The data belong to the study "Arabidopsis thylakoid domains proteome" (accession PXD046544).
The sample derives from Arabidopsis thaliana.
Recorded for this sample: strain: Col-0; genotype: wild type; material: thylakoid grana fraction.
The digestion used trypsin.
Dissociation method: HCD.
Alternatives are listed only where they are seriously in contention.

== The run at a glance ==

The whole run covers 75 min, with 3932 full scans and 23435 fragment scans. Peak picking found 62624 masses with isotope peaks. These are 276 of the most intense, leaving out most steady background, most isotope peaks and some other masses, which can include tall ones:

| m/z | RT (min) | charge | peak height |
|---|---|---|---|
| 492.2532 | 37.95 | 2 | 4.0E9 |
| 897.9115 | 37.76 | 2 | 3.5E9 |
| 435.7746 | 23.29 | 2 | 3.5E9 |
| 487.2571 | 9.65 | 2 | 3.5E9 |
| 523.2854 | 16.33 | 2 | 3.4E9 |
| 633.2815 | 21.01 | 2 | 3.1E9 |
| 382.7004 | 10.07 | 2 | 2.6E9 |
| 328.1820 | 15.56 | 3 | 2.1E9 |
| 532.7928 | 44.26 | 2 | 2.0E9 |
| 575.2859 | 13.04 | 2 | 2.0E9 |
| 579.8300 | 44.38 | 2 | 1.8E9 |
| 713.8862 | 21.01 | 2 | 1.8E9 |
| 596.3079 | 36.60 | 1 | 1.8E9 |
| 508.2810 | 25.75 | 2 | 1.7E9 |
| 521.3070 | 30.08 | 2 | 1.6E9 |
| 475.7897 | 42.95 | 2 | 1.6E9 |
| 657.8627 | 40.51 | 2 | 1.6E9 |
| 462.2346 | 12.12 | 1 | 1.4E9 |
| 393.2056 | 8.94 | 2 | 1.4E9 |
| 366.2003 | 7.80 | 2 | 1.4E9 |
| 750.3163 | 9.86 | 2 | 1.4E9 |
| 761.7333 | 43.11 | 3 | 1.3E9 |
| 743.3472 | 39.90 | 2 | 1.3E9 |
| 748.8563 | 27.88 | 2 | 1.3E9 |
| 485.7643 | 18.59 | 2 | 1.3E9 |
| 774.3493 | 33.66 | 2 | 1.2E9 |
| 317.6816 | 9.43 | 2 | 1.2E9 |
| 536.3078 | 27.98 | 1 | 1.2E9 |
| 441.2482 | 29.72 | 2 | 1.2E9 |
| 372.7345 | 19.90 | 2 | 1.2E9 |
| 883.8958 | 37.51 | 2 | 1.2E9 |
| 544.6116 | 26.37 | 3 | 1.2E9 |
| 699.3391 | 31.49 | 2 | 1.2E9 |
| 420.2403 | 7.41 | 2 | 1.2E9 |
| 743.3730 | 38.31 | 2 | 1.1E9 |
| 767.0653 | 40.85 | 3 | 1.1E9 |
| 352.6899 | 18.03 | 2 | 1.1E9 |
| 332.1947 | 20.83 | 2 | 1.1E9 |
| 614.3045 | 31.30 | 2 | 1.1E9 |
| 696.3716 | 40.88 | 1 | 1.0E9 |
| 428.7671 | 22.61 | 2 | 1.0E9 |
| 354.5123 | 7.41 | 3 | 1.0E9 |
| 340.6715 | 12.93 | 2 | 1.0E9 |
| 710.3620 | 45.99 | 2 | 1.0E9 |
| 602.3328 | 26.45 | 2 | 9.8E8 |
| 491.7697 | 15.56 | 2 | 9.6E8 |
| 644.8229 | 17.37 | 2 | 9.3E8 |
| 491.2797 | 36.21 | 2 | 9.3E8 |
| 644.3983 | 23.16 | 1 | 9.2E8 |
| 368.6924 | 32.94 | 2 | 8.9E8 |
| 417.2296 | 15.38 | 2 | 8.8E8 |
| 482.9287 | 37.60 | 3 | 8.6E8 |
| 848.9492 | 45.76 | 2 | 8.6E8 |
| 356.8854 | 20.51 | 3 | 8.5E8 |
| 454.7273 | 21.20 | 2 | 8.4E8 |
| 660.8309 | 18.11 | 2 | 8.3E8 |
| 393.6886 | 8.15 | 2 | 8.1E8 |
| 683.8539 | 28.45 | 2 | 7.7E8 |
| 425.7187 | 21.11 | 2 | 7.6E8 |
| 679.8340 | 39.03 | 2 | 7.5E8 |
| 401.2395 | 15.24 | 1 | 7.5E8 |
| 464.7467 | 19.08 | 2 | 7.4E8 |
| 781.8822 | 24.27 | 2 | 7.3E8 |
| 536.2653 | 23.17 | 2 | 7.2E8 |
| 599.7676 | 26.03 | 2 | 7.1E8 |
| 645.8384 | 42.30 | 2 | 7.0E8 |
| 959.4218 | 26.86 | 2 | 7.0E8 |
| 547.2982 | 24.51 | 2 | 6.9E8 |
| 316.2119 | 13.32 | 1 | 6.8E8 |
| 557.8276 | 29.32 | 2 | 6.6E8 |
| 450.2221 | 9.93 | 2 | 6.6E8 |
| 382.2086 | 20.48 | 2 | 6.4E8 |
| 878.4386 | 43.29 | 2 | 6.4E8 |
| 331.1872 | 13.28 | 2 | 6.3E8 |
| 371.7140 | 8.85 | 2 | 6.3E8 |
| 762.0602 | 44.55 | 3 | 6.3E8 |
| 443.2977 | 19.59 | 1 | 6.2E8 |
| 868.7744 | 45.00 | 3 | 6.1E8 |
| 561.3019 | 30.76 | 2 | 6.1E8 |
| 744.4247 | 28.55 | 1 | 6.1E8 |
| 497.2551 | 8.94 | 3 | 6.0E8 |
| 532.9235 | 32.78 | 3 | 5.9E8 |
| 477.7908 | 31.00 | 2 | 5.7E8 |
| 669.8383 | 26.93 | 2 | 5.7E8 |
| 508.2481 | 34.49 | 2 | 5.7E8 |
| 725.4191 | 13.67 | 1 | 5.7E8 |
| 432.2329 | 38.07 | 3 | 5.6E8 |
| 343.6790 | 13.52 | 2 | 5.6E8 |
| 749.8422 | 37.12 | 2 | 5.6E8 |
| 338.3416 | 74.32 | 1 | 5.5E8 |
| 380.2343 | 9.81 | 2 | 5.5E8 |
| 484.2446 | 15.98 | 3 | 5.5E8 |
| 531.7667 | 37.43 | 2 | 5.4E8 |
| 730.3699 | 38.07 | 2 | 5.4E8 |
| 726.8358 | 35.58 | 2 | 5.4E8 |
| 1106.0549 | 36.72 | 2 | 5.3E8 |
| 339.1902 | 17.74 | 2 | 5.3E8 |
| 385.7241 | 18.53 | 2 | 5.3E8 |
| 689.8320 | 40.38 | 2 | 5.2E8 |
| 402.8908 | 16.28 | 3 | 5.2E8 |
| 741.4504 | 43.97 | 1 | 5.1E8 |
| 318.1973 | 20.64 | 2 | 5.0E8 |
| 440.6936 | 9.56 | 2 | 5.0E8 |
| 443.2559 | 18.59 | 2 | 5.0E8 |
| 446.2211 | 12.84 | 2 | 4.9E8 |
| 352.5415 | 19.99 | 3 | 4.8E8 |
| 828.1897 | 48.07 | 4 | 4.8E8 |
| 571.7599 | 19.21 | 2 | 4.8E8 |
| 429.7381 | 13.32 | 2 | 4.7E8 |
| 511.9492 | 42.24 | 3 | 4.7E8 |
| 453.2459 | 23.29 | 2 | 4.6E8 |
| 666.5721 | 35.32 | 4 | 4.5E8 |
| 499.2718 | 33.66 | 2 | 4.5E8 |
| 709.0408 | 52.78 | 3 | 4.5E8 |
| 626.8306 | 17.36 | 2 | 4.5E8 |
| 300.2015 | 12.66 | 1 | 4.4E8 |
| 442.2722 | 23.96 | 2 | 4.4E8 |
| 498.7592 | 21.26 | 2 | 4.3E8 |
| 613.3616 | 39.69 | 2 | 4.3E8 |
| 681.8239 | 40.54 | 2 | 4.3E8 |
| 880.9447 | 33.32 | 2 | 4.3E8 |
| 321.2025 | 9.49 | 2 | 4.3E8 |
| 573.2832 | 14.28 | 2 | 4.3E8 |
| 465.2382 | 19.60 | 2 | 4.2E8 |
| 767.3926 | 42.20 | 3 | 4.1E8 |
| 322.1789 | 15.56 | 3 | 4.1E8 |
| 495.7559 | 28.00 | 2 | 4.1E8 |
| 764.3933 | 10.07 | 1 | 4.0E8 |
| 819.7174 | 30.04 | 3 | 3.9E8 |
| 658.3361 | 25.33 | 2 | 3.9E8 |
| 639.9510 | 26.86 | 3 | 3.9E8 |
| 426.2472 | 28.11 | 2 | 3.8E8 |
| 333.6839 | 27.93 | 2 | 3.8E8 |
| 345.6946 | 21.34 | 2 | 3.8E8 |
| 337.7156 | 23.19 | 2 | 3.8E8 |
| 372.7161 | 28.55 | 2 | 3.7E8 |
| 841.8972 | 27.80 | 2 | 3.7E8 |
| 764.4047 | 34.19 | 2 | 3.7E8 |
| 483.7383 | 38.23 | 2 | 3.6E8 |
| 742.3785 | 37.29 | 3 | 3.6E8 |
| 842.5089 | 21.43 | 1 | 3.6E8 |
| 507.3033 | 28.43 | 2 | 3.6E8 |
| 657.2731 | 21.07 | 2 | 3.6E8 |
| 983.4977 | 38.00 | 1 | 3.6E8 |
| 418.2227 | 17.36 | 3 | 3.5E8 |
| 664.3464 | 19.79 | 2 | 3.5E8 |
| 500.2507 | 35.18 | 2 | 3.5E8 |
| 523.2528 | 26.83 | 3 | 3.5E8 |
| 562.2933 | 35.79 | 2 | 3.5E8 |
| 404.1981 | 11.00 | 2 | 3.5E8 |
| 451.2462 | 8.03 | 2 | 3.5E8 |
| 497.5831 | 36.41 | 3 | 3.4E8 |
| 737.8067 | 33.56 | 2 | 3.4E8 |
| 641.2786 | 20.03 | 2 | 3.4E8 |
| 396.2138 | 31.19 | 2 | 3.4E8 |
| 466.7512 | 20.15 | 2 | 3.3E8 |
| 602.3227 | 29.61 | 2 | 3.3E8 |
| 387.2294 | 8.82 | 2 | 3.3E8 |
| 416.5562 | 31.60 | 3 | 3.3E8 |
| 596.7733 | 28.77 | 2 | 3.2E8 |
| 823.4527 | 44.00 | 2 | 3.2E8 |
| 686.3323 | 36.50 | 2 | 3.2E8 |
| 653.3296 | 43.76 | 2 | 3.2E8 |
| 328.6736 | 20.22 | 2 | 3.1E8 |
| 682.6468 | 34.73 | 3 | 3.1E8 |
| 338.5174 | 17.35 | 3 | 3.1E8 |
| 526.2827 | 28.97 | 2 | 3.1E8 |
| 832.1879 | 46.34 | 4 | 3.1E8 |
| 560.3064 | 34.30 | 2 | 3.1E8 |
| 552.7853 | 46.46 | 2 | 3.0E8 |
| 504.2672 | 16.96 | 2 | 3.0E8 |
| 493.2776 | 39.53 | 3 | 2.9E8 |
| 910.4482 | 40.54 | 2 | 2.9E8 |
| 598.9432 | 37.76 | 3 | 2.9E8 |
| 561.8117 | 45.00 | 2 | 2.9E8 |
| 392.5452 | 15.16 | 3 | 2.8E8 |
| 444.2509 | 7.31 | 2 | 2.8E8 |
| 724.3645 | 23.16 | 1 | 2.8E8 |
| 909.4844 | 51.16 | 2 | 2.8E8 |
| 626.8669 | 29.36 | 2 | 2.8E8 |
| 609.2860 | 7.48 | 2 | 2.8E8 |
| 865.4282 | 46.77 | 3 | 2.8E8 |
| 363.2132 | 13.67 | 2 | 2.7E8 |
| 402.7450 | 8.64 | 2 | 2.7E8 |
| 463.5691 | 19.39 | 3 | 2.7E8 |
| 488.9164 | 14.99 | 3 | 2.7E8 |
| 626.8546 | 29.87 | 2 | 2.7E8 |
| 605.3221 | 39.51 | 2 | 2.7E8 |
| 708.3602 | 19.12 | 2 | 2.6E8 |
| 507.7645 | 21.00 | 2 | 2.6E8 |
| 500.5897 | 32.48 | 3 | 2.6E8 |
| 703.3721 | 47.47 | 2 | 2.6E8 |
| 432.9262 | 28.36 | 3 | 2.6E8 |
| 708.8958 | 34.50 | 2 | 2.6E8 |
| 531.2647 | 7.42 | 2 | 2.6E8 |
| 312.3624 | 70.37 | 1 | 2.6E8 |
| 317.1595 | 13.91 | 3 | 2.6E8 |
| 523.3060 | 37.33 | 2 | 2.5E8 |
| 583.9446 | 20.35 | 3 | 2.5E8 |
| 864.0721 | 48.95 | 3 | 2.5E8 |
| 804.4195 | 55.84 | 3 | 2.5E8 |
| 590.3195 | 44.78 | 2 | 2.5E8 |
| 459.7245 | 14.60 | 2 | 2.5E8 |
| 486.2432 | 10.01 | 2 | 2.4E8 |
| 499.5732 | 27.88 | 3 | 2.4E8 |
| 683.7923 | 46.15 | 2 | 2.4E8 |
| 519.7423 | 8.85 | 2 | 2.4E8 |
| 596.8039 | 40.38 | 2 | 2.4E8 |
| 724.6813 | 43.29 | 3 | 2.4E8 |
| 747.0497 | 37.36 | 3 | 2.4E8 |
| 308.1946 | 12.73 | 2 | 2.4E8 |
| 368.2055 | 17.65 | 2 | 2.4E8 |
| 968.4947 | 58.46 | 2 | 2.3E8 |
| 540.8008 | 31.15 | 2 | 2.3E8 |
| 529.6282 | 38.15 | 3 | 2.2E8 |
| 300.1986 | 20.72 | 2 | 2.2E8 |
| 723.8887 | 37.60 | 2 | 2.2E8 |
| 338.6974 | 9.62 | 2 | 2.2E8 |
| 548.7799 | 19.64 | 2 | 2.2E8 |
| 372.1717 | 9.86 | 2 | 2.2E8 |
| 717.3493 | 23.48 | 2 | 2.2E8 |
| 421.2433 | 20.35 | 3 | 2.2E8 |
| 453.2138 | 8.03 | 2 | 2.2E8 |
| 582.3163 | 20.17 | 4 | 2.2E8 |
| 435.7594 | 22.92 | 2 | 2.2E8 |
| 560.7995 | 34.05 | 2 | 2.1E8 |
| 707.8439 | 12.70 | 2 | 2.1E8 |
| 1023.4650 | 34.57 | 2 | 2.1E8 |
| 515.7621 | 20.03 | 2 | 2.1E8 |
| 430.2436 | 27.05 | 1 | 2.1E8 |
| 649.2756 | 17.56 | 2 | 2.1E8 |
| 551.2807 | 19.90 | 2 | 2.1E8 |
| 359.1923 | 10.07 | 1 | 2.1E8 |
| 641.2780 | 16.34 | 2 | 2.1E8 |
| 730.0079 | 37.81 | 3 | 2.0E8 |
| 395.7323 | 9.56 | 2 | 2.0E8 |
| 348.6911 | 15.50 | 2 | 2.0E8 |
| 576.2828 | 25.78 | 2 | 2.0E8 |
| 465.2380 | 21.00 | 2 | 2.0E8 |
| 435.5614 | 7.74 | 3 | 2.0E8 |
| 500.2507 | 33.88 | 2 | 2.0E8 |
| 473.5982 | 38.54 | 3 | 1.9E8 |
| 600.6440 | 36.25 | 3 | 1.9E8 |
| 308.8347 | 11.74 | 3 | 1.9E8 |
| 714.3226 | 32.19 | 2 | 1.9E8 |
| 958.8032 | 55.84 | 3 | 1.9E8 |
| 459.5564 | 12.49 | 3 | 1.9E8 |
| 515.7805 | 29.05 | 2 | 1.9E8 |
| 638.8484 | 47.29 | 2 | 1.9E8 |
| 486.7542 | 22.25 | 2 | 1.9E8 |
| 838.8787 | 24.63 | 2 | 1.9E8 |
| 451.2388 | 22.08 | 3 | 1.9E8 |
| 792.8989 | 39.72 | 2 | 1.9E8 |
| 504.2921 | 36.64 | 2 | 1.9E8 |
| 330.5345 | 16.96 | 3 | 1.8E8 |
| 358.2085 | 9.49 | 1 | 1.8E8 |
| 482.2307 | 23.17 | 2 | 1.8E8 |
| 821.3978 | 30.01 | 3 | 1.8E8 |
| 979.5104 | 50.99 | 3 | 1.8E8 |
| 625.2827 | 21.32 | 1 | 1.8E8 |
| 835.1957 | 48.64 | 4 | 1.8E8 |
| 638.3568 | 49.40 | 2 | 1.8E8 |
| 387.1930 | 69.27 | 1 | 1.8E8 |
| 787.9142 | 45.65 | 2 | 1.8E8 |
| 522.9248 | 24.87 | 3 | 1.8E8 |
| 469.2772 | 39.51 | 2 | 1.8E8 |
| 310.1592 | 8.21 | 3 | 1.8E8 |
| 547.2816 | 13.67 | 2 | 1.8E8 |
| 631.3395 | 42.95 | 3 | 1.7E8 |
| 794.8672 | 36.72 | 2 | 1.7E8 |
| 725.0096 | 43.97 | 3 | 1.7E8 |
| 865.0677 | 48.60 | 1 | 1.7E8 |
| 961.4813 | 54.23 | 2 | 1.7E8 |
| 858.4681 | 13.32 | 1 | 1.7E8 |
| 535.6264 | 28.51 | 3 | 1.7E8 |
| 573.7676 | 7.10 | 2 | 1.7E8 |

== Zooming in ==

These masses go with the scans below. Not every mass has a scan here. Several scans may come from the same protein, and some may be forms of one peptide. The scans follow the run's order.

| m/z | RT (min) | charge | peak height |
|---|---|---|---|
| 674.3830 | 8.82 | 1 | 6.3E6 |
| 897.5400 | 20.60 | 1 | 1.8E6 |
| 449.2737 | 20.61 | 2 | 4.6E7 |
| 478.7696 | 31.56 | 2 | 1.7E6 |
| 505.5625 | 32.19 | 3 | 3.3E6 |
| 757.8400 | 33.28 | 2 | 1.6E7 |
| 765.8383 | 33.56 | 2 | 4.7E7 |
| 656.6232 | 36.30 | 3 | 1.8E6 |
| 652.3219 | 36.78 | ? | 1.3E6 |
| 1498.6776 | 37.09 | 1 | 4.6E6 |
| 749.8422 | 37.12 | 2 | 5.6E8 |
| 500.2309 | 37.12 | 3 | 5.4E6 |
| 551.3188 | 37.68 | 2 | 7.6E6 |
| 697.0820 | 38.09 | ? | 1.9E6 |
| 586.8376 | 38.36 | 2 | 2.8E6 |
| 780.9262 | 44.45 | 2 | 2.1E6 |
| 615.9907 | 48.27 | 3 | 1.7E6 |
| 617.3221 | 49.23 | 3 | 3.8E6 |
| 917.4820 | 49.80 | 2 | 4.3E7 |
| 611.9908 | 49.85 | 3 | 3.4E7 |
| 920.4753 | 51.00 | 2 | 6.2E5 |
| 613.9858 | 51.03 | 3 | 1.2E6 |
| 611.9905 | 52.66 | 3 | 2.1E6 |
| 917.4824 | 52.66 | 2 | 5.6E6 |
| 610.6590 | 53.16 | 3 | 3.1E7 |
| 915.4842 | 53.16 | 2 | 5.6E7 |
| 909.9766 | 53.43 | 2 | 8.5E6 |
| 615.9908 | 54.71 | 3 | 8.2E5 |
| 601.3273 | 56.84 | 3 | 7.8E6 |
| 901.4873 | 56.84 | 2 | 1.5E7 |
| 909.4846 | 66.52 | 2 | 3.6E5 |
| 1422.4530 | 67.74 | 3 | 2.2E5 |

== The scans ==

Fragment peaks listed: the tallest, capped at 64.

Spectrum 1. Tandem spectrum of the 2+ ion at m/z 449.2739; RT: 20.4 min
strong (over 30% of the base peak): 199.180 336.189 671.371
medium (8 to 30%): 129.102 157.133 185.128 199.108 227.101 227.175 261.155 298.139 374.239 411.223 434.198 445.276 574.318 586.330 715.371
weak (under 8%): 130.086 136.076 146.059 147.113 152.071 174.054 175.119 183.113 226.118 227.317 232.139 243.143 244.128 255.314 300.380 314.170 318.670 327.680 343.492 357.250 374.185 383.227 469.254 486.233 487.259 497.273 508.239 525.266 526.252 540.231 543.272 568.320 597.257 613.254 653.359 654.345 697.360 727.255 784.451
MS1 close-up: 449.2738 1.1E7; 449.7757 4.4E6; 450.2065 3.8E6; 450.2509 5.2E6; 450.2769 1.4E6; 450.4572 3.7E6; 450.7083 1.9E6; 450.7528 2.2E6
Rank 1: IIPEALNK, 99%
Annotated peaks: y6 at 671.371, a2 at 199.180, y6^2 at 336.189, internal PEA at 298.139, y4 at 445.276, y1-18 at 129.102, b2 at 227.175, internal AL-28 at 157.133, y2 at 261.155, y5 at 574.318, internal PE at 227.101, internal AL at 185.128, internal IPEA at 411.223, internal PE-28 at 199.108, y3 at 374.239, internal PEALN at 525.266, y6-17 at 654.345, y1 at 147.113, y2-17 at 244.128, y1-17 at 130.086, internal EAL at 314.170, y6-18 at 653.359, y2-18 at 243.143, y7 at 784.451

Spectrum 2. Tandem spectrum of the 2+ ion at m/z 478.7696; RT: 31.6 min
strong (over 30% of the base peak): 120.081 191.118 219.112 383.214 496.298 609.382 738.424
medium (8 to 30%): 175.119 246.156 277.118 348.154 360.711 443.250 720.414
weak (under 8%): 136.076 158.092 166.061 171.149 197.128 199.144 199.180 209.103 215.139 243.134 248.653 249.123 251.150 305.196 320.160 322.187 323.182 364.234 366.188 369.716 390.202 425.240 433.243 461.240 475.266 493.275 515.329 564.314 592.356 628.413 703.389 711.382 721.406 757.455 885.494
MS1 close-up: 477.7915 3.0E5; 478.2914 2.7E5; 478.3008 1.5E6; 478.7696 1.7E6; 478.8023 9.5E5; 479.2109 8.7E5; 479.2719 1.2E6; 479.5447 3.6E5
Rank 1: AFELIHAR, 99%
Annotated peaks: a2 at 191.118, y6 at 738.424, imm(F) at 120.081, y5 at 609.382, y4 at 496.298, b2 at 219.112, y3 at 383.214, b3 at 348.154, y1 at 175.119, y6-18^2 at 360.711, y2 at 246.156, internal FE at 277.118, y7^2 at 443.250, y6-18 at 720.414, y3-17 at 366.188, internal FE-28 at 249.123, y6^2 at 369.716, b4 at 461.240, y5^2 at 305.196, internal IH at 251.150, internal EL-28 at 215.139, y7 at 885.494, internal EL at 243.134, internal FEL at 390.202, y4^2 at 248.653, y5-17 at 592.356, internal HA at 209.103, a4 at 433.243, internal LIH at 364.234, internal ELIH at 493.275, internal IHA at 322.187, a3 at 320.160, b6 at 711.382, y1-17 at 158.092

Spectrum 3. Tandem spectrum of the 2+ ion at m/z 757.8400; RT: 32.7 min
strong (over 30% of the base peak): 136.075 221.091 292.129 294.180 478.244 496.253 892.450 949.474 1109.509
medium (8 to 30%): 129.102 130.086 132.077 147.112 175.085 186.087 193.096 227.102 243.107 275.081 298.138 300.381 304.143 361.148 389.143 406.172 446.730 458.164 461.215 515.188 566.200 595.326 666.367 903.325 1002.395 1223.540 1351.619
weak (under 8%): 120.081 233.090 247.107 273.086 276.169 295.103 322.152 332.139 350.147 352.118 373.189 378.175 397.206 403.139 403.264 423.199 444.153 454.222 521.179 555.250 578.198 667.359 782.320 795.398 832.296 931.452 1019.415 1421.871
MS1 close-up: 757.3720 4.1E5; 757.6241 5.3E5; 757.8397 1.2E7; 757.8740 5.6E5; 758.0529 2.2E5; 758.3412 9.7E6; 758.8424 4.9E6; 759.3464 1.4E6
Rank 1: YGANC(cam)GPEAVW(ox)FK, 90%
Annotated peaks: y8 at 949.474, y3-18 at 478.244, b2 at 221.091, imm(Y) at 136.075, y7 at 892.450, y3 at 496.253, y2 at 294.180, y9 at 1109.509, b3 at 292.129, b4 at 406.172, y5 at 666.367, y4 at 595.326, y1 at 147.112, y10 at 1223.540, y1-18 at 129.102, internal PEA at 298.138, y7^2 at 446.730, y1-17 at 130.086, b5 at 566.200, b4-17 at 389.143, internal NC(cam) at 275.081, b10-17 at 1002.395, a2 at 193.096, internal PE at 227.102, internal AN at 186.087, y12 at 1351.619, b9-17 at 903.325, internal GAN at 243.107, internal W(ox)F-28 at 322.152, imm(F) at 120.081, y8-18 at 931.452, b8-17 at 832.296, y6 at 795.398, y2-18 at 276.169, y9^2 at 555.250, b10 at 1019.415, a4 at 378.175, internal C(cam)GPE at 444.153, internal GANC(cam) at 403.139, internal PEAV at 397.206, internal W(ox)F at 350.147

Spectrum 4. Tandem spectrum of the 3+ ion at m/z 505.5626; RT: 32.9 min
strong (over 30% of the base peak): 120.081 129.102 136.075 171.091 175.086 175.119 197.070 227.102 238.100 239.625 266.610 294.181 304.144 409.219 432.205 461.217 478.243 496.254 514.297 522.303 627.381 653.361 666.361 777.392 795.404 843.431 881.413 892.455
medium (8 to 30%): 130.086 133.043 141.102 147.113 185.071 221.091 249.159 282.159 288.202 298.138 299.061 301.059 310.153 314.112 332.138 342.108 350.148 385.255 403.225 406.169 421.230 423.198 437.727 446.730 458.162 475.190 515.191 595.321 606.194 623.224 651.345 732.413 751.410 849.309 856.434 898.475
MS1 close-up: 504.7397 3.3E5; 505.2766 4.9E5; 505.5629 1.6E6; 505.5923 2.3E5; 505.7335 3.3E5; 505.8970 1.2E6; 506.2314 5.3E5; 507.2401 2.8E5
The same neutral mass as scan 3, at another charge and at about the same time. Shared peaks include scan 3's y1, y2, y3, y4, y5, y6, y7 and y7^2.
Rank 1: YGANC(cam)GPEAVW(ox)FK, 90%
Annotated peaks: imm(Y) at 136.075, y3-18 at 478.243, imm(F) at 120.081, y5 at 666.361, y2 at 294.181, y1-18 at 129.102, y7 at 892.455, y6-18 at 777.392, y3 at 496.254, y6 at 795.404, y1 at 147.113, b4 at 406.169, y4 at 595.321, b2 at 221.091, b6 at 623.224, y7^2 at 446.730, internal PEA at 298.138, b6-17 at 606.194, y1-17 at 130.086, imm(C(cam)) at 133.043, y7-18^2 at 437.727, b8 at 849.309

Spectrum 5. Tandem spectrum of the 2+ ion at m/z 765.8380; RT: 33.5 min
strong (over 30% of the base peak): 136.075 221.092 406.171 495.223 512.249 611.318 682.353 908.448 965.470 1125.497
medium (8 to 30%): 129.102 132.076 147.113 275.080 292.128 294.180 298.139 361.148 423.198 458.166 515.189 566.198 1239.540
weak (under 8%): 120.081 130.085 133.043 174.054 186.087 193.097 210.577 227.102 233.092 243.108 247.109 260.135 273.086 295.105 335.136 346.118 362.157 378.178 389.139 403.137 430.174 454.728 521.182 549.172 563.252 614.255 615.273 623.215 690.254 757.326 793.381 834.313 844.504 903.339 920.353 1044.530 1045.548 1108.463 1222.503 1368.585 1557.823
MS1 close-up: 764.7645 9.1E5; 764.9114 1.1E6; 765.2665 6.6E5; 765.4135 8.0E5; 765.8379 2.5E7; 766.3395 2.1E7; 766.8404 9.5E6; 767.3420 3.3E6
Compared with scan 4, this peptide measures about 16.00 Da heavier. The peaks in common include that scan's b2, b4, b6, y1 and y2. Shifted by that mass, divided by the ion's charge: scan 4's y3 to 512.249, y4 to 611.318, y5 to 682.353, y7 to 908.448, y7^2 to 454.728.
Rank 1: YGANC(cam)GPEAVW(diox)FK, 90%
Annotated peaks: y8 at 965.470, y7 at 908.448, b2 at 221.092, imm(Y) at 136.075, y3 at 512.249, y9 at 1125.497, b4 at 406.171, y3-17 at 495.223, y5 at 682.353, y4 at 611.318, y2 at 294.180, b3 at 292.128, y1 at 147.113, internal NC(cam) at 275.080, y10 at 1239.540, internal PEA at 298.139, y1-18 at 129.102, b5 at 566.198, a2 at 193.097, a4 at 378.178, y7^2 at 454.728, y6-18 at 793.381, internal AN at 186.087, b4-17 at 389.139, internal GAN at 243.108, y9-17 at 1108.463, internal ANC(cam) at 346.118, y9^2 at 563.252, internal PE at 227.102, y1-17 at 130.085, y10-17 at 1222.503, imm(C(cam)) at 133.043, imm(F) at 120.081, internal PEAVW(diox) at 615.273, b9 at 920.353, b5-17 at 549.172, internal GANC(cam) at 403.137, parent-17^2 at 757.326, b6 at 623.215

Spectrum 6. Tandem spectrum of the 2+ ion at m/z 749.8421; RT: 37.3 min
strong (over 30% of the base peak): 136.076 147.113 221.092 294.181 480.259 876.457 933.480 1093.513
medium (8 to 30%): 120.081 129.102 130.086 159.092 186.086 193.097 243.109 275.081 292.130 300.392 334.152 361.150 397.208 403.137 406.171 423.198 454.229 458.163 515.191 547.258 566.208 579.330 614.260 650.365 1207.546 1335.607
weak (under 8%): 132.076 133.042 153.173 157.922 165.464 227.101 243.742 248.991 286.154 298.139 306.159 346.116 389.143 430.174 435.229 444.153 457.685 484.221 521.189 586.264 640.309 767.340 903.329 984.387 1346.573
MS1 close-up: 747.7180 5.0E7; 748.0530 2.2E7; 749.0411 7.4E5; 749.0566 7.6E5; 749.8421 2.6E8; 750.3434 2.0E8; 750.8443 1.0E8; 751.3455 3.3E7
Compared with scan 3, the neutral mass is about 16.00 Da lighter. The peaks in common include that scan's b2, b3, b4, b5, y1 and y2. Moved by the same mass: scan 3's y3 to 480.259, y4 to 579.330, y5 to 650.365, y7 to 876.457, y8 to 933.480.
Rank 1: YGANC(cam)GPEAVWFK, 99%
Annotated peaks: y8 at 933.480, y3 at 480.259, b2 at 221.092, imm(Y) at 136.076, y2 at 294.181, y7 at 876.457, y1 at 147.113, y9 at 1093.513, b4 at 406.171, y4 at 579.330, b3 at 292.130, y5 at 650.365, y10 at 1207.546, y1-17 at 130.086, imm(W) at 159.092, internal NC(cam) at 275.081, y1-18 at 129.102, a2 at 193.097, y12 at 1335.607, imm(F) at 120.081, internal PEAV at 397.208, internal GAN at 243.109, y9^2 at 547.258, internal AN at 186.086, internal WF at 334.152, internal GANC(cam) at 403.137, b5 at 566.208, internal PEA at 298.139, internal PE at 227.101, internal WF-28 at 306.159, imm(C(cam)) at 133.042, internal C(cam)GPE at 444.153, b9-17 at 903.329, b4-17 at 389.143, internal ANC(cam) at 346.116, internal VW at 286.154

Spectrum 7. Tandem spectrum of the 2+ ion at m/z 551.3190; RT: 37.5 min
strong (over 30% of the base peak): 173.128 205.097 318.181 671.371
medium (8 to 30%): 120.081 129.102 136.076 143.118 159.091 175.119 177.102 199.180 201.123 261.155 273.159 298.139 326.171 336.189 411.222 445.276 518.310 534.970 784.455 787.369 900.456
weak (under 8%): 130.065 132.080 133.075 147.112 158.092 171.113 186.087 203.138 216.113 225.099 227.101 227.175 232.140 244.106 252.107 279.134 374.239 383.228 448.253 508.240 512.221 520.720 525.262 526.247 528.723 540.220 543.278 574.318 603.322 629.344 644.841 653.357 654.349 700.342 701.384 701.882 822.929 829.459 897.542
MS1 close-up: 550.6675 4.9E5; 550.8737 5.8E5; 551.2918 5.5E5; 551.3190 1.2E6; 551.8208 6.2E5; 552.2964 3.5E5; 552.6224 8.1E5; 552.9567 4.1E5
Relative to scan 1, the neutral mass is about 204.09 Da heavier. Shared peaks include scan 1's y1, y2, y3, y4, y5, y6, y6^2 and y7.
Rank 1: GFIIPEALNK, 99%
Annotated peaks: y6 at 671.371, b3 at 318.181, b2 at 205.097, a2 at 177.102, imm(F) at 120.081, y7 at 784.455, internal PEA at 298.139, y2 at 261.155, y6^2 at 336.189, y4 at 445.276, internal IPEA at 411.222, internal II-28 at 199.180, y1-18 at 129.102, y8 at 897.542, y3 at 374.239, y1 at 147.112, y6-17 at 654.349, internal PEALN at 525.262, internal PE at 227.101, y6-18 at 653.357, y5 at 574.318, internal II at 227.175

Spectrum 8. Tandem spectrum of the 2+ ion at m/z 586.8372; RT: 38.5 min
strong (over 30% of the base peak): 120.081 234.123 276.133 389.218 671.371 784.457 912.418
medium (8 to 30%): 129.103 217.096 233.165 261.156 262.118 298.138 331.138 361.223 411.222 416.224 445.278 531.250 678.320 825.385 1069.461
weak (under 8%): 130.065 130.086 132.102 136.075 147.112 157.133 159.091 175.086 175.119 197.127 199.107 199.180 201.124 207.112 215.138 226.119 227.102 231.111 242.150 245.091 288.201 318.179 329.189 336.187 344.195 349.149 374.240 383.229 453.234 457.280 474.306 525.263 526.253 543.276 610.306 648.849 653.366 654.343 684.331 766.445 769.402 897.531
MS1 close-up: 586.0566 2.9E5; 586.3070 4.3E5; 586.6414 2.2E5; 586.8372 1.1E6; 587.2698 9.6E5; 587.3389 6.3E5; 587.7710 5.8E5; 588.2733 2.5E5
Against scan 7, this peptide measures about 71.04 Da heavier. Shared peaks include that scan's y1, y2, y3, y4, y6, y6^2, y7 and y8. Shifted by that mass: that scan's b2 to 276.133 (b3 here), b3 to 389.218 (b4 here).
Rank 1: AGFIIPEALNK, 99%
Annotated peaks: y6 at 671.371, imm(F) at 120.081, b3 at 276.133, y7 at 784.457, b4 at 389.218, a4 at 361.223, y2 at 261.156, internal PEA at 298.138, internal IPEA at 411.222, y4 at 445.278, y1-18 at 129.103, y8 at 897.531, y3 at 374.240, internal PE at 227.102, y6^2 at 336.187, internal PEALN at 525.263, y1 at 147.112, internal GFI at 318.179, y6-17 at 654.343, y1-17 at 130.086, y7-18 at 766.445, internal PE-28 at 199.107, y6-18 at 653.366

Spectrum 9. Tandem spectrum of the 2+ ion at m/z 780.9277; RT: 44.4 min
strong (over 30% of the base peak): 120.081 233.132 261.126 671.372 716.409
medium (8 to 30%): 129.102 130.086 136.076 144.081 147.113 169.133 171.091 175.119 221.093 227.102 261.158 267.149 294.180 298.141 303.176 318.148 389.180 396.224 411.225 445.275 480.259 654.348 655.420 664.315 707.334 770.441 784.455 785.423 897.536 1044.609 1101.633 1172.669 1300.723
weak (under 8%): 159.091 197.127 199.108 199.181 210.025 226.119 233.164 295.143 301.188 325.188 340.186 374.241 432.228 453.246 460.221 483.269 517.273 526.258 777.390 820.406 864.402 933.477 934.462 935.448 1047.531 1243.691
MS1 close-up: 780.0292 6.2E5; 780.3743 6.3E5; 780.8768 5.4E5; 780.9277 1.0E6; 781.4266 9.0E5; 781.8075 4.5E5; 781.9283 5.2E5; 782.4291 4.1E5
Against scan 8, the neutral mass is about 388.18 Da heavier. Shared peaks include scan 8's y1, y2, y3, y4, y6, y7 and y8. Shifted by that mass: that scan's b3 to 664.315 (b7 here), b4 to 777.390 (b8 here).
Rank 1: M(ox)LGAAGFIIPEALNK, 99%
Annotated peaks: y6 at 671.372, imm(F) at 120.081, a2 at 233.132, b2 at 261.126, b3 at 318.148, y10 at 1101.633, y2 at 261.158, y7 at 784.455, internal PE at 227.102, y11 at 1172.669, y8 at 897.536, y4 at 445.275, b4 at 389.180, y1 at 147.113, y1-18 at 129.102, b5-64 at 396.224, y9 at 1044.609, internal PEA at 298.141, internal IPEA at 411.225, y1-17 at 130.086, y6-17 at 654.348, b7 at 664.315, b2-64 at 197.127, b5 at 460.221, internal IPE at 340.186, b8 at 777.390, y12 at 1243.691, b4-64 at 325.188, y3 at 374.241, internal PE-28 at 199.108, b6-64 at 453.246, a5 at 432.228

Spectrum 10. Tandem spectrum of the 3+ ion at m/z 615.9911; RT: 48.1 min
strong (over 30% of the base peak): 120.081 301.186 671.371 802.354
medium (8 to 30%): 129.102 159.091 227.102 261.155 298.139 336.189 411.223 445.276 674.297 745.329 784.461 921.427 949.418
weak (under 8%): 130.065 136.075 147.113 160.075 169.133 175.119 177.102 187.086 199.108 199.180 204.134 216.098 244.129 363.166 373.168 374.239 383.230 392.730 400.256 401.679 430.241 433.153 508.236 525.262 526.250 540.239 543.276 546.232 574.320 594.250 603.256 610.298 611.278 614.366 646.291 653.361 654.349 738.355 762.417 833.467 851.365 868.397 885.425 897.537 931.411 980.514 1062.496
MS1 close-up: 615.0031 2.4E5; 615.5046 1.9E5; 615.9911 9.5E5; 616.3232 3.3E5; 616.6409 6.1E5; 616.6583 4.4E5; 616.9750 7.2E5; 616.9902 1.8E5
Against scan 9, the neutral mass is about 285.11 Da heavier. The peaks in common include that scan's y1, y2, y3, y4, y6, y7 and y8. Moved by the same mass: scan 9's b2 to 546.232 (b4 here), b3 to 603.256 (b5 here), b4 to 674.297 (b6 here), b5 to 745.329 (b7 here), b7 to 949.418 (b9 here).
Rank 1: (fo)-WAM(ox)LGAAGFIIPEALNK, 65%; alternatively (fo)-W(ox)AMLGAAGFIIPEALNK, 25%
Annotated peaks (first sequence): y6 at 671.371, imm(F) at 120.081, b8 at 802.354, y6^2 at 336.189, b9 at 949.418, y7 at 784.461, internal PEA at 298.139, y4 at 445.276, imm(W) at 159.091, b6 at 674.297, y2 at 261.155, internal IPEA at 411.223, b7 at 745.329, y1-18 at 129.102, a9 at 921.427, internal PE at 227.102, b3 at 433.153, y8 at 897.537, a1 at 187.086, b4 at 546.232, y3 at 374.239, y1 at 147.113, y6-17 at 654.349, b5 at 603.256, internal PEALN at 525.262, y5 at 574.320, b10 at 1062.496, b9-64 at 885.425, b8-64 at 738.355, y7^2 at 392.730, y6-18 at 653.361, internal PE-28 at 199.108, b9-18 at 931.411, y2-17 at 244.129, b6-64 at 610.298

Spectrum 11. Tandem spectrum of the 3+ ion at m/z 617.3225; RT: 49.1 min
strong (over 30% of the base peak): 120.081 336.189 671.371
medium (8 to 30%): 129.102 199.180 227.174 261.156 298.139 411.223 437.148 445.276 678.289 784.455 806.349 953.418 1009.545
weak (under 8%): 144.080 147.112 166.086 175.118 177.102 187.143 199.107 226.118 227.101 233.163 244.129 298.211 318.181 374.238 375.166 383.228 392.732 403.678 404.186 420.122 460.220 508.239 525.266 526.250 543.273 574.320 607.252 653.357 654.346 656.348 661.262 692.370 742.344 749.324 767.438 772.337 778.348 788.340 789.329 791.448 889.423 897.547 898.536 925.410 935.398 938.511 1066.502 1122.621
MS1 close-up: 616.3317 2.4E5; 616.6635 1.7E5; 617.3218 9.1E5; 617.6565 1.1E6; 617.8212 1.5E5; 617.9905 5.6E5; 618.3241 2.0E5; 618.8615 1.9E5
Relative to scan 9, this peptide measures about 289.10 Da heavier. The peaks in common include scan 9's y1, y2, y3, y4, y6, y7 and y8. Shifted by that mass: scan 9's b3 to 607.252 (b5 here), b4 to 678.289 (b6 here), b5 to 749.324 (b7 here), b7 to 953.418 (b9 here), b8 to 1066.502 (b10 here).
Rank 1: W(diox)AM(ox)LGAAGFIIPEALNK, 90%
Annotated peaks: y6 at 671.371, imm(F) at 120.081, y6^2 at 336.189, y7 at 784.455, b8 at 806.349, internal PEA at 298.139, y4 at 445.276, b9 at 953.418, y2 at 261.156, internal II-28 at 199.180, internal IPEA at 411.223, b6 at 678.289, internal II at 227.174, y1-18 at 129.102, b3 at 437.148, internal PE at 227.101, y8 at 897.547, y5 at 574.320, y3 at 374.238, b7 at 749.324, b9-64 at 889.423, y6-17 at 654.346, b9-18 at 935.398, internal PEALN at 525.266, y1 at 147.112, b8-18 at 788.340, internal GFI at 318.181, y6-18 at 653.357, y7^2 at 392.732, a8 at 778.348, b10 at 1066.502, internal PE-28 at 199.107, b5 at 607.252, y2-17 at 244.129

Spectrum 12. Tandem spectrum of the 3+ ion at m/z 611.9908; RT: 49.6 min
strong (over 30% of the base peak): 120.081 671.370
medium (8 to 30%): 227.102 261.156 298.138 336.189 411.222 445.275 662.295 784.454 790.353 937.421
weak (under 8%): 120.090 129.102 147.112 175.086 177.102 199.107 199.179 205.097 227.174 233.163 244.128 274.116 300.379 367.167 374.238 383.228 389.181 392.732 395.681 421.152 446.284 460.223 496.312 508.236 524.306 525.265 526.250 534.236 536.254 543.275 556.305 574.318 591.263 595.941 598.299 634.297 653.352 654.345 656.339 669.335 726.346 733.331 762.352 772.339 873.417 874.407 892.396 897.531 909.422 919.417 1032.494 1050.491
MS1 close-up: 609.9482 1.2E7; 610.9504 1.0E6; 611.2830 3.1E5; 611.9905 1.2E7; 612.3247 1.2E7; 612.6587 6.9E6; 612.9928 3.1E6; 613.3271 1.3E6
Against scan 11, the neutral mass is about 16.00 Da lighter. Shared peaks include scan 11's y3, y4, y5, y6, y6^2, y7, y7^2 and y8. Shifted by that mass: that scan's b3 to 421.152, b5 to 591.263, b6 to 662.295, b7 to 733.331, b8 to 790.353.
Rank 1: W(ox)AM(ox)LGAAGFIIPEALNK, 70%
Annotated peaks: y6 at 671.370, imm(F) at 120.081, y6^2 at 336.189, b8 at 790.353, y7 at 784.454, b9 at 937.421, internal PEA at 298.138, y4 at 445.275, y2 at 261.156, b6 at 662.295, internal PE at 227.102, internal IPEA at 411.222, b9-18 at 919.417, y3 at 374.238, b9-64 at 873.417, internal PEALN at 525.265, b8-18 at 772.339, y8 at 897.531, y5 at 574.318, b7 at 733.331, b3 at 421.152, y1-18 at 129.102, y6-17 at 654.345, y2-17 at 244.128, b5 at 591.263, internal II-28 at 199.179, a8 at 762.352, a9 at 909.422, y1 at 147.112, internal PE-28 at 199.107, b6-64 at 598.299, a1 at 175.086, b7-64 at 669.335, internal GF-28 at 177.102, b4 at 534.236, y7^2 at 392.732, b2 at 274.116, b10-18 at 1032.494, y5-18 at 556.305, internal GF at 205.097, internal AM(ox)LG at 389.181, internal II at 227.174, a6 at 634.297

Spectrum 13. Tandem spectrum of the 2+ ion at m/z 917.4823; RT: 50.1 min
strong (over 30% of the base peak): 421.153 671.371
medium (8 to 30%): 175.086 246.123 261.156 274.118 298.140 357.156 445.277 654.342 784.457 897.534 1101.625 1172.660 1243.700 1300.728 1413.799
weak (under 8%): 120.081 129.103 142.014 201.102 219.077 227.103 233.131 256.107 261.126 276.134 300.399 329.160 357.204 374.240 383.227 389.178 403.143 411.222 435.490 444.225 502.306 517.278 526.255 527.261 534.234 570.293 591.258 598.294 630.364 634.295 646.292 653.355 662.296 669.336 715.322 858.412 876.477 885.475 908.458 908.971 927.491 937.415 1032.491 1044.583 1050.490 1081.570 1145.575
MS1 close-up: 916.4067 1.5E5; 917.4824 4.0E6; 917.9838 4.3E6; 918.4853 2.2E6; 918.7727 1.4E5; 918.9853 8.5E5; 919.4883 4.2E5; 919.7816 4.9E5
Against scan 11, this peptide measures about 16.00 Da lighter. The peaks in common include scan 11's y2, y3, y4, y6, y7 and y8. Shifted by that mass: scan 11's b3 to 421.153, b5 to 591.258, b6 to 662.296, b9 to 937.415, b10 to 1050.490.
Rank 1: W(ox)AM(ox)LGAAGFIIPEALNK, 70%
Annotated peaks: y6 at 671.371, b3 at 421.153, y10 at 1101.625, y13 at 1300.728, b2 at 274.118, y7 at 784.457, y11 at 1172.660, b3-64 at 357.156, y14 at 1413.799, a1 at 175.086, a2 at 246.123, y2 at 261.156, y4 at 445.277, y8 at 897.534, internal PEA at 298.140, y12 at 1243.700, y6-17 at 654.342, b6 at 662.296, internal IPEA at 411.222, b4 at 534.234, internal M(ox)L at 261.126, b6-64 at 598.294, y3 at 374.240, internal M(ox)L-28 at 233.131, parent-17^2 at 908.971, b3-18 at 403.143, b5-64 at 527.261, b7-64 at 669.336, imm(F) at 120.081, b9 at 937.415, b11-18 at 1145.575, b10-18 at 1032.491, b7-18 at 715.322, y1-18 at 129.103, b10 at 1050.490, y6-18 at 653.355, parent-64^2 at 885.475, internal PE at 227.103, b5 at 591.258, b2-18 at 256.107, internal AGF at 276.134

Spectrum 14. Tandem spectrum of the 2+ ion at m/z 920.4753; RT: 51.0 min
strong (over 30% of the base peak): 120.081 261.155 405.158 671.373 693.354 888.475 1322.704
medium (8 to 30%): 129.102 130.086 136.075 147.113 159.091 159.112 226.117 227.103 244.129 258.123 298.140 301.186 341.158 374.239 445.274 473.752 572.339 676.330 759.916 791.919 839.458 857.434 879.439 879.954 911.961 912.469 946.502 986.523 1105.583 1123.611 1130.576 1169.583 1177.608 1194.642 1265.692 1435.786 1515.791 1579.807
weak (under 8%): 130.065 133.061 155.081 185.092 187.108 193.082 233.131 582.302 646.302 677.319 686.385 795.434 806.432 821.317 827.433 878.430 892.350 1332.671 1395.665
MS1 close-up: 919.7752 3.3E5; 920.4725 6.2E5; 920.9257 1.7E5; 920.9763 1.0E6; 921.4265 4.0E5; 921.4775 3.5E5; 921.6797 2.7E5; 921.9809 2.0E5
Relative to scan 11, this peptide measures about 10.01 Da lighter. Shared peaks include that scan's y1, y2, y3 and y4.
Rank 1: WAM(ox)LGAAGFIIPEALNK with a sodium ion in place of a proton (+21.982 Da); the site is not settled, 90%
Annotated peaks: parent-64^2 at 888.475, y2 at 261.155, y13 at 1322.704, y6 at 693.354, b3 at 405.158, imm(F) at 120.081, y11 at 1194.642, y1-18 at 129.102, imm(W) at 159.091, y10 at 1123.611, y15^2 at 791.919, y1 at 147.113, y4 at 445.274, y14 at 1435.786, y3 at 374.239, b2 at 258.123, parent-17^2+i at 912.469, y15-64^2 at 759.916, y12 at 1265.692, b9-64 at 857.434, parent-17^2 at 911.961, b3-64 at 341.158, b15 at 1579.807, y1-17 at 130.086, y6-17 at 676.330, y11-17 at 1177.608, y2-17 at 244.129, b15-64 at 1515.791, y7 at 806.432, b6-64 at 582.302, b6 at 646.302, b13 at 1395.665, y16-64^2 at 795.434, y16^2 at 827.433

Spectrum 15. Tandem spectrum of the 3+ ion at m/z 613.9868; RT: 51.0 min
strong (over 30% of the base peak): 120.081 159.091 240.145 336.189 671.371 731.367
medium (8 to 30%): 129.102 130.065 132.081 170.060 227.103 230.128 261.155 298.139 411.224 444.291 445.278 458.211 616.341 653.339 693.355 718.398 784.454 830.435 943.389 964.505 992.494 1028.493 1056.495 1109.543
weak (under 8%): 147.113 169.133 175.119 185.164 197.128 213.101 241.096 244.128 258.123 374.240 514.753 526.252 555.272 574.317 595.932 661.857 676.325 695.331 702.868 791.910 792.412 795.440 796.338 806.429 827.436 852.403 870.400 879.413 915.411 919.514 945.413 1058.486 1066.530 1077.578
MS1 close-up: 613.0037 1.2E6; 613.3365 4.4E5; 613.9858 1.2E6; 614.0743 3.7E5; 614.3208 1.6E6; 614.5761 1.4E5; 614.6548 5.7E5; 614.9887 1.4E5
Same neutral mass and time as scan 14, whose b2, y2, y3, y4, y6, y7, y15^2 and y16^2 recur. So this is probably the same peptide, although on its own this scan gives no match.
Rank 1: no confident match

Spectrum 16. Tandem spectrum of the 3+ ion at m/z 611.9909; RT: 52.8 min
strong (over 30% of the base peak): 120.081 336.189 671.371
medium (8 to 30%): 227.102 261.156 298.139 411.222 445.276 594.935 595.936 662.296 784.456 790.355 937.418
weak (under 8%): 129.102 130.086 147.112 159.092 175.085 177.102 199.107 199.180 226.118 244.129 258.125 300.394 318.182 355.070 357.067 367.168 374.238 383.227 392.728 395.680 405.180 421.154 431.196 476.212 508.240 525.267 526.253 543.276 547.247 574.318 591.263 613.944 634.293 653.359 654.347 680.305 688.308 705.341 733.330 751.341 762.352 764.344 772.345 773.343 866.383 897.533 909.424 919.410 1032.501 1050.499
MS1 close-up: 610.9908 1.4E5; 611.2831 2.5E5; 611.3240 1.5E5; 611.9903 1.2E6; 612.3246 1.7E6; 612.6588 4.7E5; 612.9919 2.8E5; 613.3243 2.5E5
Relative to scan 11, the neutral mass is about 15.99 Da lighter. Shared peaks include scan 11's y3, y4, y5, y6, y6^2, y7, y7^2 and y8. Moved by the same mass: scan 11's b3 to 421.154, b5 to 591.263, b6 to 662.296, b7 to 733.330, b8 to 790.355.
Rank 1: WAM(diox)LGAAGFIIPEALNK, 80%; alternatively W(diox)AMLGAAGFIIPEALNK, 5%
Annotated peaks (first sequence): y6 at 671.371, imm(F) at 120.081, y6^2 at 336.189, b9 at 937.418, b8 at 790.355, y7 at 784.456, internal PEA at 298.139, y2 at 261.156, y4 at 445.276, b6 at 662.296, internal PE at 227.102, internal IPEA at 411.222, y3 at 374.238, y5 at 574.318, y6-17 at 654.347, y8 at 897.533, y1-18 at 129.102, b9-18 at 919.410, imm(W) at 159.092, a9 at 909.424, b3 at 421.154, internal PEALN at 525.267, b10 at 1050.499, internal PE-28 at 199.107, y7^2 at 392.728, internal GFI at 318.182, b8-18 at 772.345, b5 at 591.263, b7 at 733.330, b10-18 at 1032.501, y1-17 at 130.086, internal AM(diox)LG at 405.180, y2-17 at 244.129, b2 at 258.125, y1 at 147.112, a7 at 705.341, y6-18 at 653.359

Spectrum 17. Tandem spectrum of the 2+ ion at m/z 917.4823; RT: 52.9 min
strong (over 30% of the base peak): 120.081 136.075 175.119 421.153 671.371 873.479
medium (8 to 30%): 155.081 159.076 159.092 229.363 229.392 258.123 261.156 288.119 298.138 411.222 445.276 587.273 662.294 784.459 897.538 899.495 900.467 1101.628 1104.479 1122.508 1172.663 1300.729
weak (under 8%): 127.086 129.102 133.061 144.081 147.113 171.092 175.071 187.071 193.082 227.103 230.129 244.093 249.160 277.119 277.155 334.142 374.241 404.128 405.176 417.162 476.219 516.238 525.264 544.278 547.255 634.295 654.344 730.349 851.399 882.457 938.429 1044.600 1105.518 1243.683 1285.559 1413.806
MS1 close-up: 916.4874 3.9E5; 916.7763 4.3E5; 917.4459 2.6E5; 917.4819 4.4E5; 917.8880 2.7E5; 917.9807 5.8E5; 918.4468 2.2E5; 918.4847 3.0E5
Against scan 11, this peptide measures about 16.00 Da lighter. Shared peaks include that scan's y1, y2, y3, y4, y6, y7 and y8. Moved by the same mass: scan 11's b3 to 421.153, b6 to 662.294.
Rank 1: WAM(diox)LGAAGFIIPEALNK, 85%
Annotated peaks: y6 at 671.371, imm(F) at 120.081, b3 at 421.153, y10 at 1101.628, y7 at 784.459, y2 at 261.156, y13 at 1300.729, y11 at 1172.663, y4 at 445.276, imm(W) at 159.092, internal PEA at 298.138, b2 at 258.123, y8 at 897.538, internal IPEA at 411.222, b6 at 662.294, y3 at 374.241, y1 at 147.113, y1-18 at 129.102, a2 at 230.129, y6-17 at 654.344, y14 at 1413.806, y9 at 1044.600, internal M(diox)LG at 334.142, internal PEALN at 525.264, internal PE at 227.103, internal M(diox)L at 277.119

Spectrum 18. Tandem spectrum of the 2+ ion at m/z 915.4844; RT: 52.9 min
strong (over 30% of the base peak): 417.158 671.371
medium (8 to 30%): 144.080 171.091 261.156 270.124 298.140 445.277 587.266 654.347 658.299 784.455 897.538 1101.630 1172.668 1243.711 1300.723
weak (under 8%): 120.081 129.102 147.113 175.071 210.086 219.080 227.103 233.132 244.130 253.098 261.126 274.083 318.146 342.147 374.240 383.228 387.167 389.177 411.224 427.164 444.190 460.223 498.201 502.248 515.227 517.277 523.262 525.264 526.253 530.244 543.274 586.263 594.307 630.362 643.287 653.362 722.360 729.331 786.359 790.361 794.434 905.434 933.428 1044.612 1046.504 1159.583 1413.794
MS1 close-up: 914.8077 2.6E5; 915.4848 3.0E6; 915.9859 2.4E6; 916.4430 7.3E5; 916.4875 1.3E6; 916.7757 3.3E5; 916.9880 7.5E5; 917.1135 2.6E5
Compared with scan 17, the neutral mass is about 4.00 Da lighter. Recurring here: scan 17's y6, y7, y8, y9, y10, y11, y13 and y14. Shifted by that mass: that scan's b3 to 417.158, b6 to 658.299.
Rank 1: (fo)-WAMLGAAGFIIPEALNK, 90%
Annotated peaks: y6 at 671.371, b3 at 417.158, y10 at 1101.630, y7 at 784.455, y11 at 1172.668, y13 at 1300.723, b6 at 658.299, b5 at 587.266, y8 at 897.538, y2 at 261.156, y4 at 445.277, y12 at 1243.711, internal PEA at 298.140, y6-17 at 654.347, b9 at 933.428, b4 at 530.244, y9 at 1044.612, imm(F) at 120.081, b7 at 729.331, b10 at 1046.504, y14 at 1413.794, y3 at 374.240, y6-18 at 653.362, b11 at 1159.583, a4 at 502.248, internal PEALN at 525.264, internal IPEA at 411.224, b8 at 786.359, y1-18 at 129.102, internal PE at 227.103, a9 at 905.434, y1 at 147.113, y2-17 at 244.130

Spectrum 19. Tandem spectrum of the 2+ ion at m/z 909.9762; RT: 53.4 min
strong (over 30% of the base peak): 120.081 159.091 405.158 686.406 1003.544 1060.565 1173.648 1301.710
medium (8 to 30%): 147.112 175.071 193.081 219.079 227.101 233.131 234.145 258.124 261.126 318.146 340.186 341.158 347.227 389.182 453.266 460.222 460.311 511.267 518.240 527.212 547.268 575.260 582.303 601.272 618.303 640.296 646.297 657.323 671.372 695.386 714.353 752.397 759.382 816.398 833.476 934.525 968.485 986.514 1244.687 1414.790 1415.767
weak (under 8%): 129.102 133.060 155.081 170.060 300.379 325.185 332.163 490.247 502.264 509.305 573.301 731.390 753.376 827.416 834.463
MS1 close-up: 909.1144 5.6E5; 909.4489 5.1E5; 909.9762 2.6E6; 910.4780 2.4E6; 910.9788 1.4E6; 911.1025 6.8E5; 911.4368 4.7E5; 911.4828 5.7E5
Rank 1: no reliable match

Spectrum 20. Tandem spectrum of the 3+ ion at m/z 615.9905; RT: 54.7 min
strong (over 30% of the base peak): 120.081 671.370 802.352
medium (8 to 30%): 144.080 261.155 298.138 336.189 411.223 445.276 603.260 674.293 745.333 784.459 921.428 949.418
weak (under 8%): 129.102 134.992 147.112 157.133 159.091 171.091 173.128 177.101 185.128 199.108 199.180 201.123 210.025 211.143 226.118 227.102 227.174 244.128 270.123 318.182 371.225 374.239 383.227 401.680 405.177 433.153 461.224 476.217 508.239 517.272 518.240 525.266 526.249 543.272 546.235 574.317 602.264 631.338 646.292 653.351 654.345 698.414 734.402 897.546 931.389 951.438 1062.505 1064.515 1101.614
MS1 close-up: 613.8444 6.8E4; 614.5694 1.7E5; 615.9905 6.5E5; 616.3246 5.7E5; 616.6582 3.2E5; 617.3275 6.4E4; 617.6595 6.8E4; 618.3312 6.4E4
Compared with scan 18, this peptide measures about 16.00 Da heavier. Shared peaks include that scan's y1, y2, y3, y4, y6, y7, y8 and y10. Shifted by that mass: scan 18's b3 to 433.153, b4 to 546.235, b5 to 603.260, b6 to 674.293, b7 to 745.333.
Rank 1: (fo)-WAM(ox)LGAAGFIIPEALNK, 65%; alternatively (fo)-W(ox)AMLGAAGFIIPEALNK, 25%
Annotated peaks (first sequence): y6 at 671.370, imm(F) at 120.081, b8 at 802.352, y6^2 at 336.189, b9 at 949.418, y7 at 784.459, internal PEA at 298.138, y2 at 261.155, b6 at 674.293, y4 at 445.276, b7 at 745.333, a9 at 921.428, b5 at 603.260, internal IPEA at 411.223, internal PE at 227.102, b3 at 433.153, y8 at 897.546, b10 at 1062.505, y5 at 574.317, y3 at 374.239, internal II-28 at 199.180, y1-18 at 129.102, b4 at 546.235, y6-17 at 654.345, internal PE-28 at 199.108, internal PEALN at 525.266, imm(W) at 159.091, internal AL-28 at 157.133, y1 at 147.112, y2-17 at 244.128, internal II at 227.174, internal AL at 185.128, internal IP at 211.143, y10 at 1101.614, a4 at 518.240, internal GFI at 318.182

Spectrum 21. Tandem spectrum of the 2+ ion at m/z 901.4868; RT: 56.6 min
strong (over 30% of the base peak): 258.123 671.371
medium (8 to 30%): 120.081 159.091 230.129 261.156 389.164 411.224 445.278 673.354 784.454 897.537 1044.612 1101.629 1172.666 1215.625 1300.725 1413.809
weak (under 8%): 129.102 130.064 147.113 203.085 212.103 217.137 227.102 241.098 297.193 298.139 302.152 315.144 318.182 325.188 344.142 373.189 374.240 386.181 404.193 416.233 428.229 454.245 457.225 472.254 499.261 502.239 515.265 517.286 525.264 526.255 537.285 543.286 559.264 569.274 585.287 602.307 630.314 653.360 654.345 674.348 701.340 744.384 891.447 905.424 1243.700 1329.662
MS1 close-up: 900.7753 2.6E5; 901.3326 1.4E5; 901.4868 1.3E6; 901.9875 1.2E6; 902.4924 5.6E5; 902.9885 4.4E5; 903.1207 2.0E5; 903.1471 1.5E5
Relative to scan 18, this peptide measures about 28.00 Da lighter. Recurring here: scan 18's y7, y8, y9, y10, y11, y12, y13 and y14. Shifted by that mass: scan 18's b3 to 389.164, b5 to 559.264, b6 to 630.314, b7 to 701.340, b9 to 905.424.
Rank 1: WAMLGAAGFIIPEALNK, 99%
Annotated peaks: y6 at 671.371, b2 at 258.123, b3 at 389.164, y13 at 1300.725, y10 at 1101.629, y7 at 784.454, y11 at 1172.666, imm(W) at 159.091, y8 at 897.537, a2 at 230.129, y4 at 445.278, y2 at 261.156, y14 at 1413.809, internal IPEA at 411.224, y9 at 1044.612, imm(F) at 120.081, internal PEA at 298.139, y6-17 at 654.345, y3 at 374.240, y12 at 1243.700, b7 at 701.340, b6 at 630.314, internal PEALN at 525.264, y6-18 at 653.360, y1-18 at 129.102, y1 at 147.113, internal GFI at 318.182, internal MLG at 302.152, b5 at 559.264, internal PE at 227.102, a6 at 602.307, internal AM at 203.085, internal AMLG at 373.189, b9 at 905.424

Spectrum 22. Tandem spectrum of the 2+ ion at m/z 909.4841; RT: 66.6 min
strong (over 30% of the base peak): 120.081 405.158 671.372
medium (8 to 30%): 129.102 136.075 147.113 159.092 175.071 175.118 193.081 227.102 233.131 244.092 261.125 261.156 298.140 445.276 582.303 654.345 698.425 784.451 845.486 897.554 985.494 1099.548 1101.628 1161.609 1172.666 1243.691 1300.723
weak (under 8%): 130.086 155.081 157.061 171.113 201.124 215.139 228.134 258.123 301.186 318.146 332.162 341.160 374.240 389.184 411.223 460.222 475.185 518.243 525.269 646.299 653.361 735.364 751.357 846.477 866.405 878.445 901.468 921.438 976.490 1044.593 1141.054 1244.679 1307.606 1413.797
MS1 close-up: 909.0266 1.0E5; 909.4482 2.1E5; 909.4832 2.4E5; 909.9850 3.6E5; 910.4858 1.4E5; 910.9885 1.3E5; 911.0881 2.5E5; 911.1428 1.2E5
Relative to scan 21, the neutral mass is about 15.99 Da heavier. Recurring here: scan 21's y6, y7, y9, y10, y11, y12, y13 and y14. Moved by the same mass: scan 21's b3 to 405.158, b6 to 646.299, b9 to 921.438.
Rank 1: WAM(ox)LGAAGFIIPEALNK, 99%
Annotated peaks: y6 at 671.372, imm(F) at 120.081, b3 at 405.158, y10 at 1101.628, y11 at 1172.666, y13 at 1300.723, imm(W) at 159.092, y7 at 784.451, y1-18 at 129.102, y2 at 261.156, y4 at 445.276, y6-17 at 654.345, internal M(ox)L-28 at 233.131, internal PEA at 298.140, internal M(ox)L at 261.125, internal PE at 227.102, y1 at 147.113, y12 at 1243.691, b6-64 at 582.303, y6-18 at 653.361, y14 at 1413.797, internal AM(ox)LG at 389.184, y9 at 1044.593, internal M(ox)LG at 318.146, b2 at 258.123, b3-64 at 341.160, b6 at 646.299, internal PEALN at 525.269, y3 at 374.240, internal LG at 171.113, internal IPEA at 411.223, internal AM(ox)L at 332.162, b9 at 921.438, internal LN at 228.134, y1-17 at 130.086, b4 at 518.243

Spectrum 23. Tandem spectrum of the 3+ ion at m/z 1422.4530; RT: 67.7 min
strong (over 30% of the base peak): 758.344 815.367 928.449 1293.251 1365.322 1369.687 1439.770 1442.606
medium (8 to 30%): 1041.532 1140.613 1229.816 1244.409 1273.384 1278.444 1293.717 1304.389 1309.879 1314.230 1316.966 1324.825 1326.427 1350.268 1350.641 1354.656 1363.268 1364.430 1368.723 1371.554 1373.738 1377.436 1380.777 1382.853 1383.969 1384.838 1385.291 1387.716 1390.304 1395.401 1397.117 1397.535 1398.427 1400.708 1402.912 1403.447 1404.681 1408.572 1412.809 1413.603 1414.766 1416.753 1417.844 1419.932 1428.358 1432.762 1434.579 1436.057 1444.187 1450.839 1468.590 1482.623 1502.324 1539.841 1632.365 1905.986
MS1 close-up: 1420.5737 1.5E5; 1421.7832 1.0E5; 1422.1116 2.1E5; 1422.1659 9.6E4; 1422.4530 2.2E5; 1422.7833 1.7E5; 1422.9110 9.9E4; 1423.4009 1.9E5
Rank 1: TGALLLDGNTLNYFGKNIPINLVLAVVAEVVLLGGAEYYR at M+2, 85%
Annotated peaks: y7 at 815.367, y6 at 758.344, y8 at 928.449, y13 at 1439.770, y24^2 at 1293.251, y9 at 1041.532, y10 at 1140.613, b27^2 at 1412.809, y12 at 1368.723, y27-17^2 at 1450.839, b26^2 at 1363.268, b18 at 1905.986

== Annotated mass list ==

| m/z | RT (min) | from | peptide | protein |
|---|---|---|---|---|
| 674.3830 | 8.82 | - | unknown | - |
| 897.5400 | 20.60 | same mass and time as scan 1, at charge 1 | IIPEALNK | LHCB5 |
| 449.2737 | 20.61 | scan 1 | IIPEALNK | LHCB5 |
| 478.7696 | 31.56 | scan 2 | AFELIHAR | LHCB5 |
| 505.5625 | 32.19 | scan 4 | YGANC(cam)GPEAVW(ox)FK | LHCB5 |
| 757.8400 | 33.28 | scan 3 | YGANC(cam)GPEAVW(ox)FK | LHCB5 |
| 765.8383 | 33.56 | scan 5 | YGANC(cam)GPEAVW(diox)FK | LHCB5 |
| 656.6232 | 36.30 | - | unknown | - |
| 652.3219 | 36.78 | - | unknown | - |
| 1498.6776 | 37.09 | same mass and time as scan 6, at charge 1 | YGANC(cam)GPEAVWFK | LHCB5 |
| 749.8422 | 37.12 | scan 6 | YGANC(cam)GPEAVWFK | LHCB5 |
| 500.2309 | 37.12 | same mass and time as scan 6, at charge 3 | YGANC(cam)GPEAVWFK | LHCB5 |
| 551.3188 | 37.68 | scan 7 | GFIIPEALNK | LHCB5 |
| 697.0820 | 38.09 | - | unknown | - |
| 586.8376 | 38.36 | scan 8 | AGFIIPEALNK | LHCB5 |
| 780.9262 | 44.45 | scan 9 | M(ox)LGAAGFIIPEALNK | LHCB5 |
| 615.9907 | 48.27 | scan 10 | (fo)-WAM(ox)LGAAGFIIPEALNK (site uncertain) | LHCB5 |
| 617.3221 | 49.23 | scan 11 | W(diox)AM(ox)LGAAGFIIPEALNK | LHCB5 |
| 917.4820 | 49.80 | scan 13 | W(ox)AM(ox)LGAAGFIIPEALNK (uncertain) | LHCB5, if the peptide is right |
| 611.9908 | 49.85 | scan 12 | W(ox)AM(ox)LGAAGFIIPEALNK (uncertain) | LHCB5, if the peptide is right |
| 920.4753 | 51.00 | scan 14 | WAM(ox)LGAAGFIIPEALNK with a sodium ion in place of a proton (+21.982 Da) (unlocalised) | LHCB5 |
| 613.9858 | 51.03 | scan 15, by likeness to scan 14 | WAM(ox)LGAAGFIIPEALNK + a sodium ion in place of a proton (+21.982 Da) (site open) | LHCB5 |
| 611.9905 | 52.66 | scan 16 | WAM(diox)LGAAGFIIPEALNK (site uncertain) | LHCB5 |
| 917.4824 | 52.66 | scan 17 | WAM(diox)LGAAGFIIPEALNK | LHCB5 |
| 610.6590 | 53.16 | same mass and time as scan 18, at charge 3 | (fo)-WAMLGAAGFIIPEALNK | LHCB5 |
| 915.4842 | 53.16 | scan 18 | (fo)-WAMLGAAGFIIPEALNK | LHCB5 |
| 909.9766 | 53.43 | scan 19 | unknown | - |
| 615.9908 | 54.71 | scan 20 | (fo)-WAM(ox)LGAAGFIIPEALNK (site uncertain) | LHCB5 |
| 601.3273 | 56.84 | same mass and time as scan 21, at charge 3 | WAMLGAAGFIIPEALNK | LHCB5 |
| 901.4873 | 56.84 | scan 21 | WAMLGAAGFIIPEALNK | LHCB5 |
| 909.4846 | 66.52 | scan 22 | WAM(ox)LGAAGFIIPEALNK | LHCB5 |
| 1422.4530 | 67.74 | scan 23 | TGALLLDGNTLNYFGKNIPINLVLAVVAEVVLLGGAEYYR at M+2 | LHCB5 |

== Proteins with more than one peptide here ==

- Scans 1, 2, 3, 4, 5, 6, 7, 8, 9, 10, 11, 14, 16, 17, 18, 20, 21, 22 and 23: 8 peptides of Chlorophyll a-b binding protein CP26, chloroplastic (LHCB5, Q9XF89). These scans cover residues 112-189 of its 280 residues. Scans 12 and 13 may belong here too.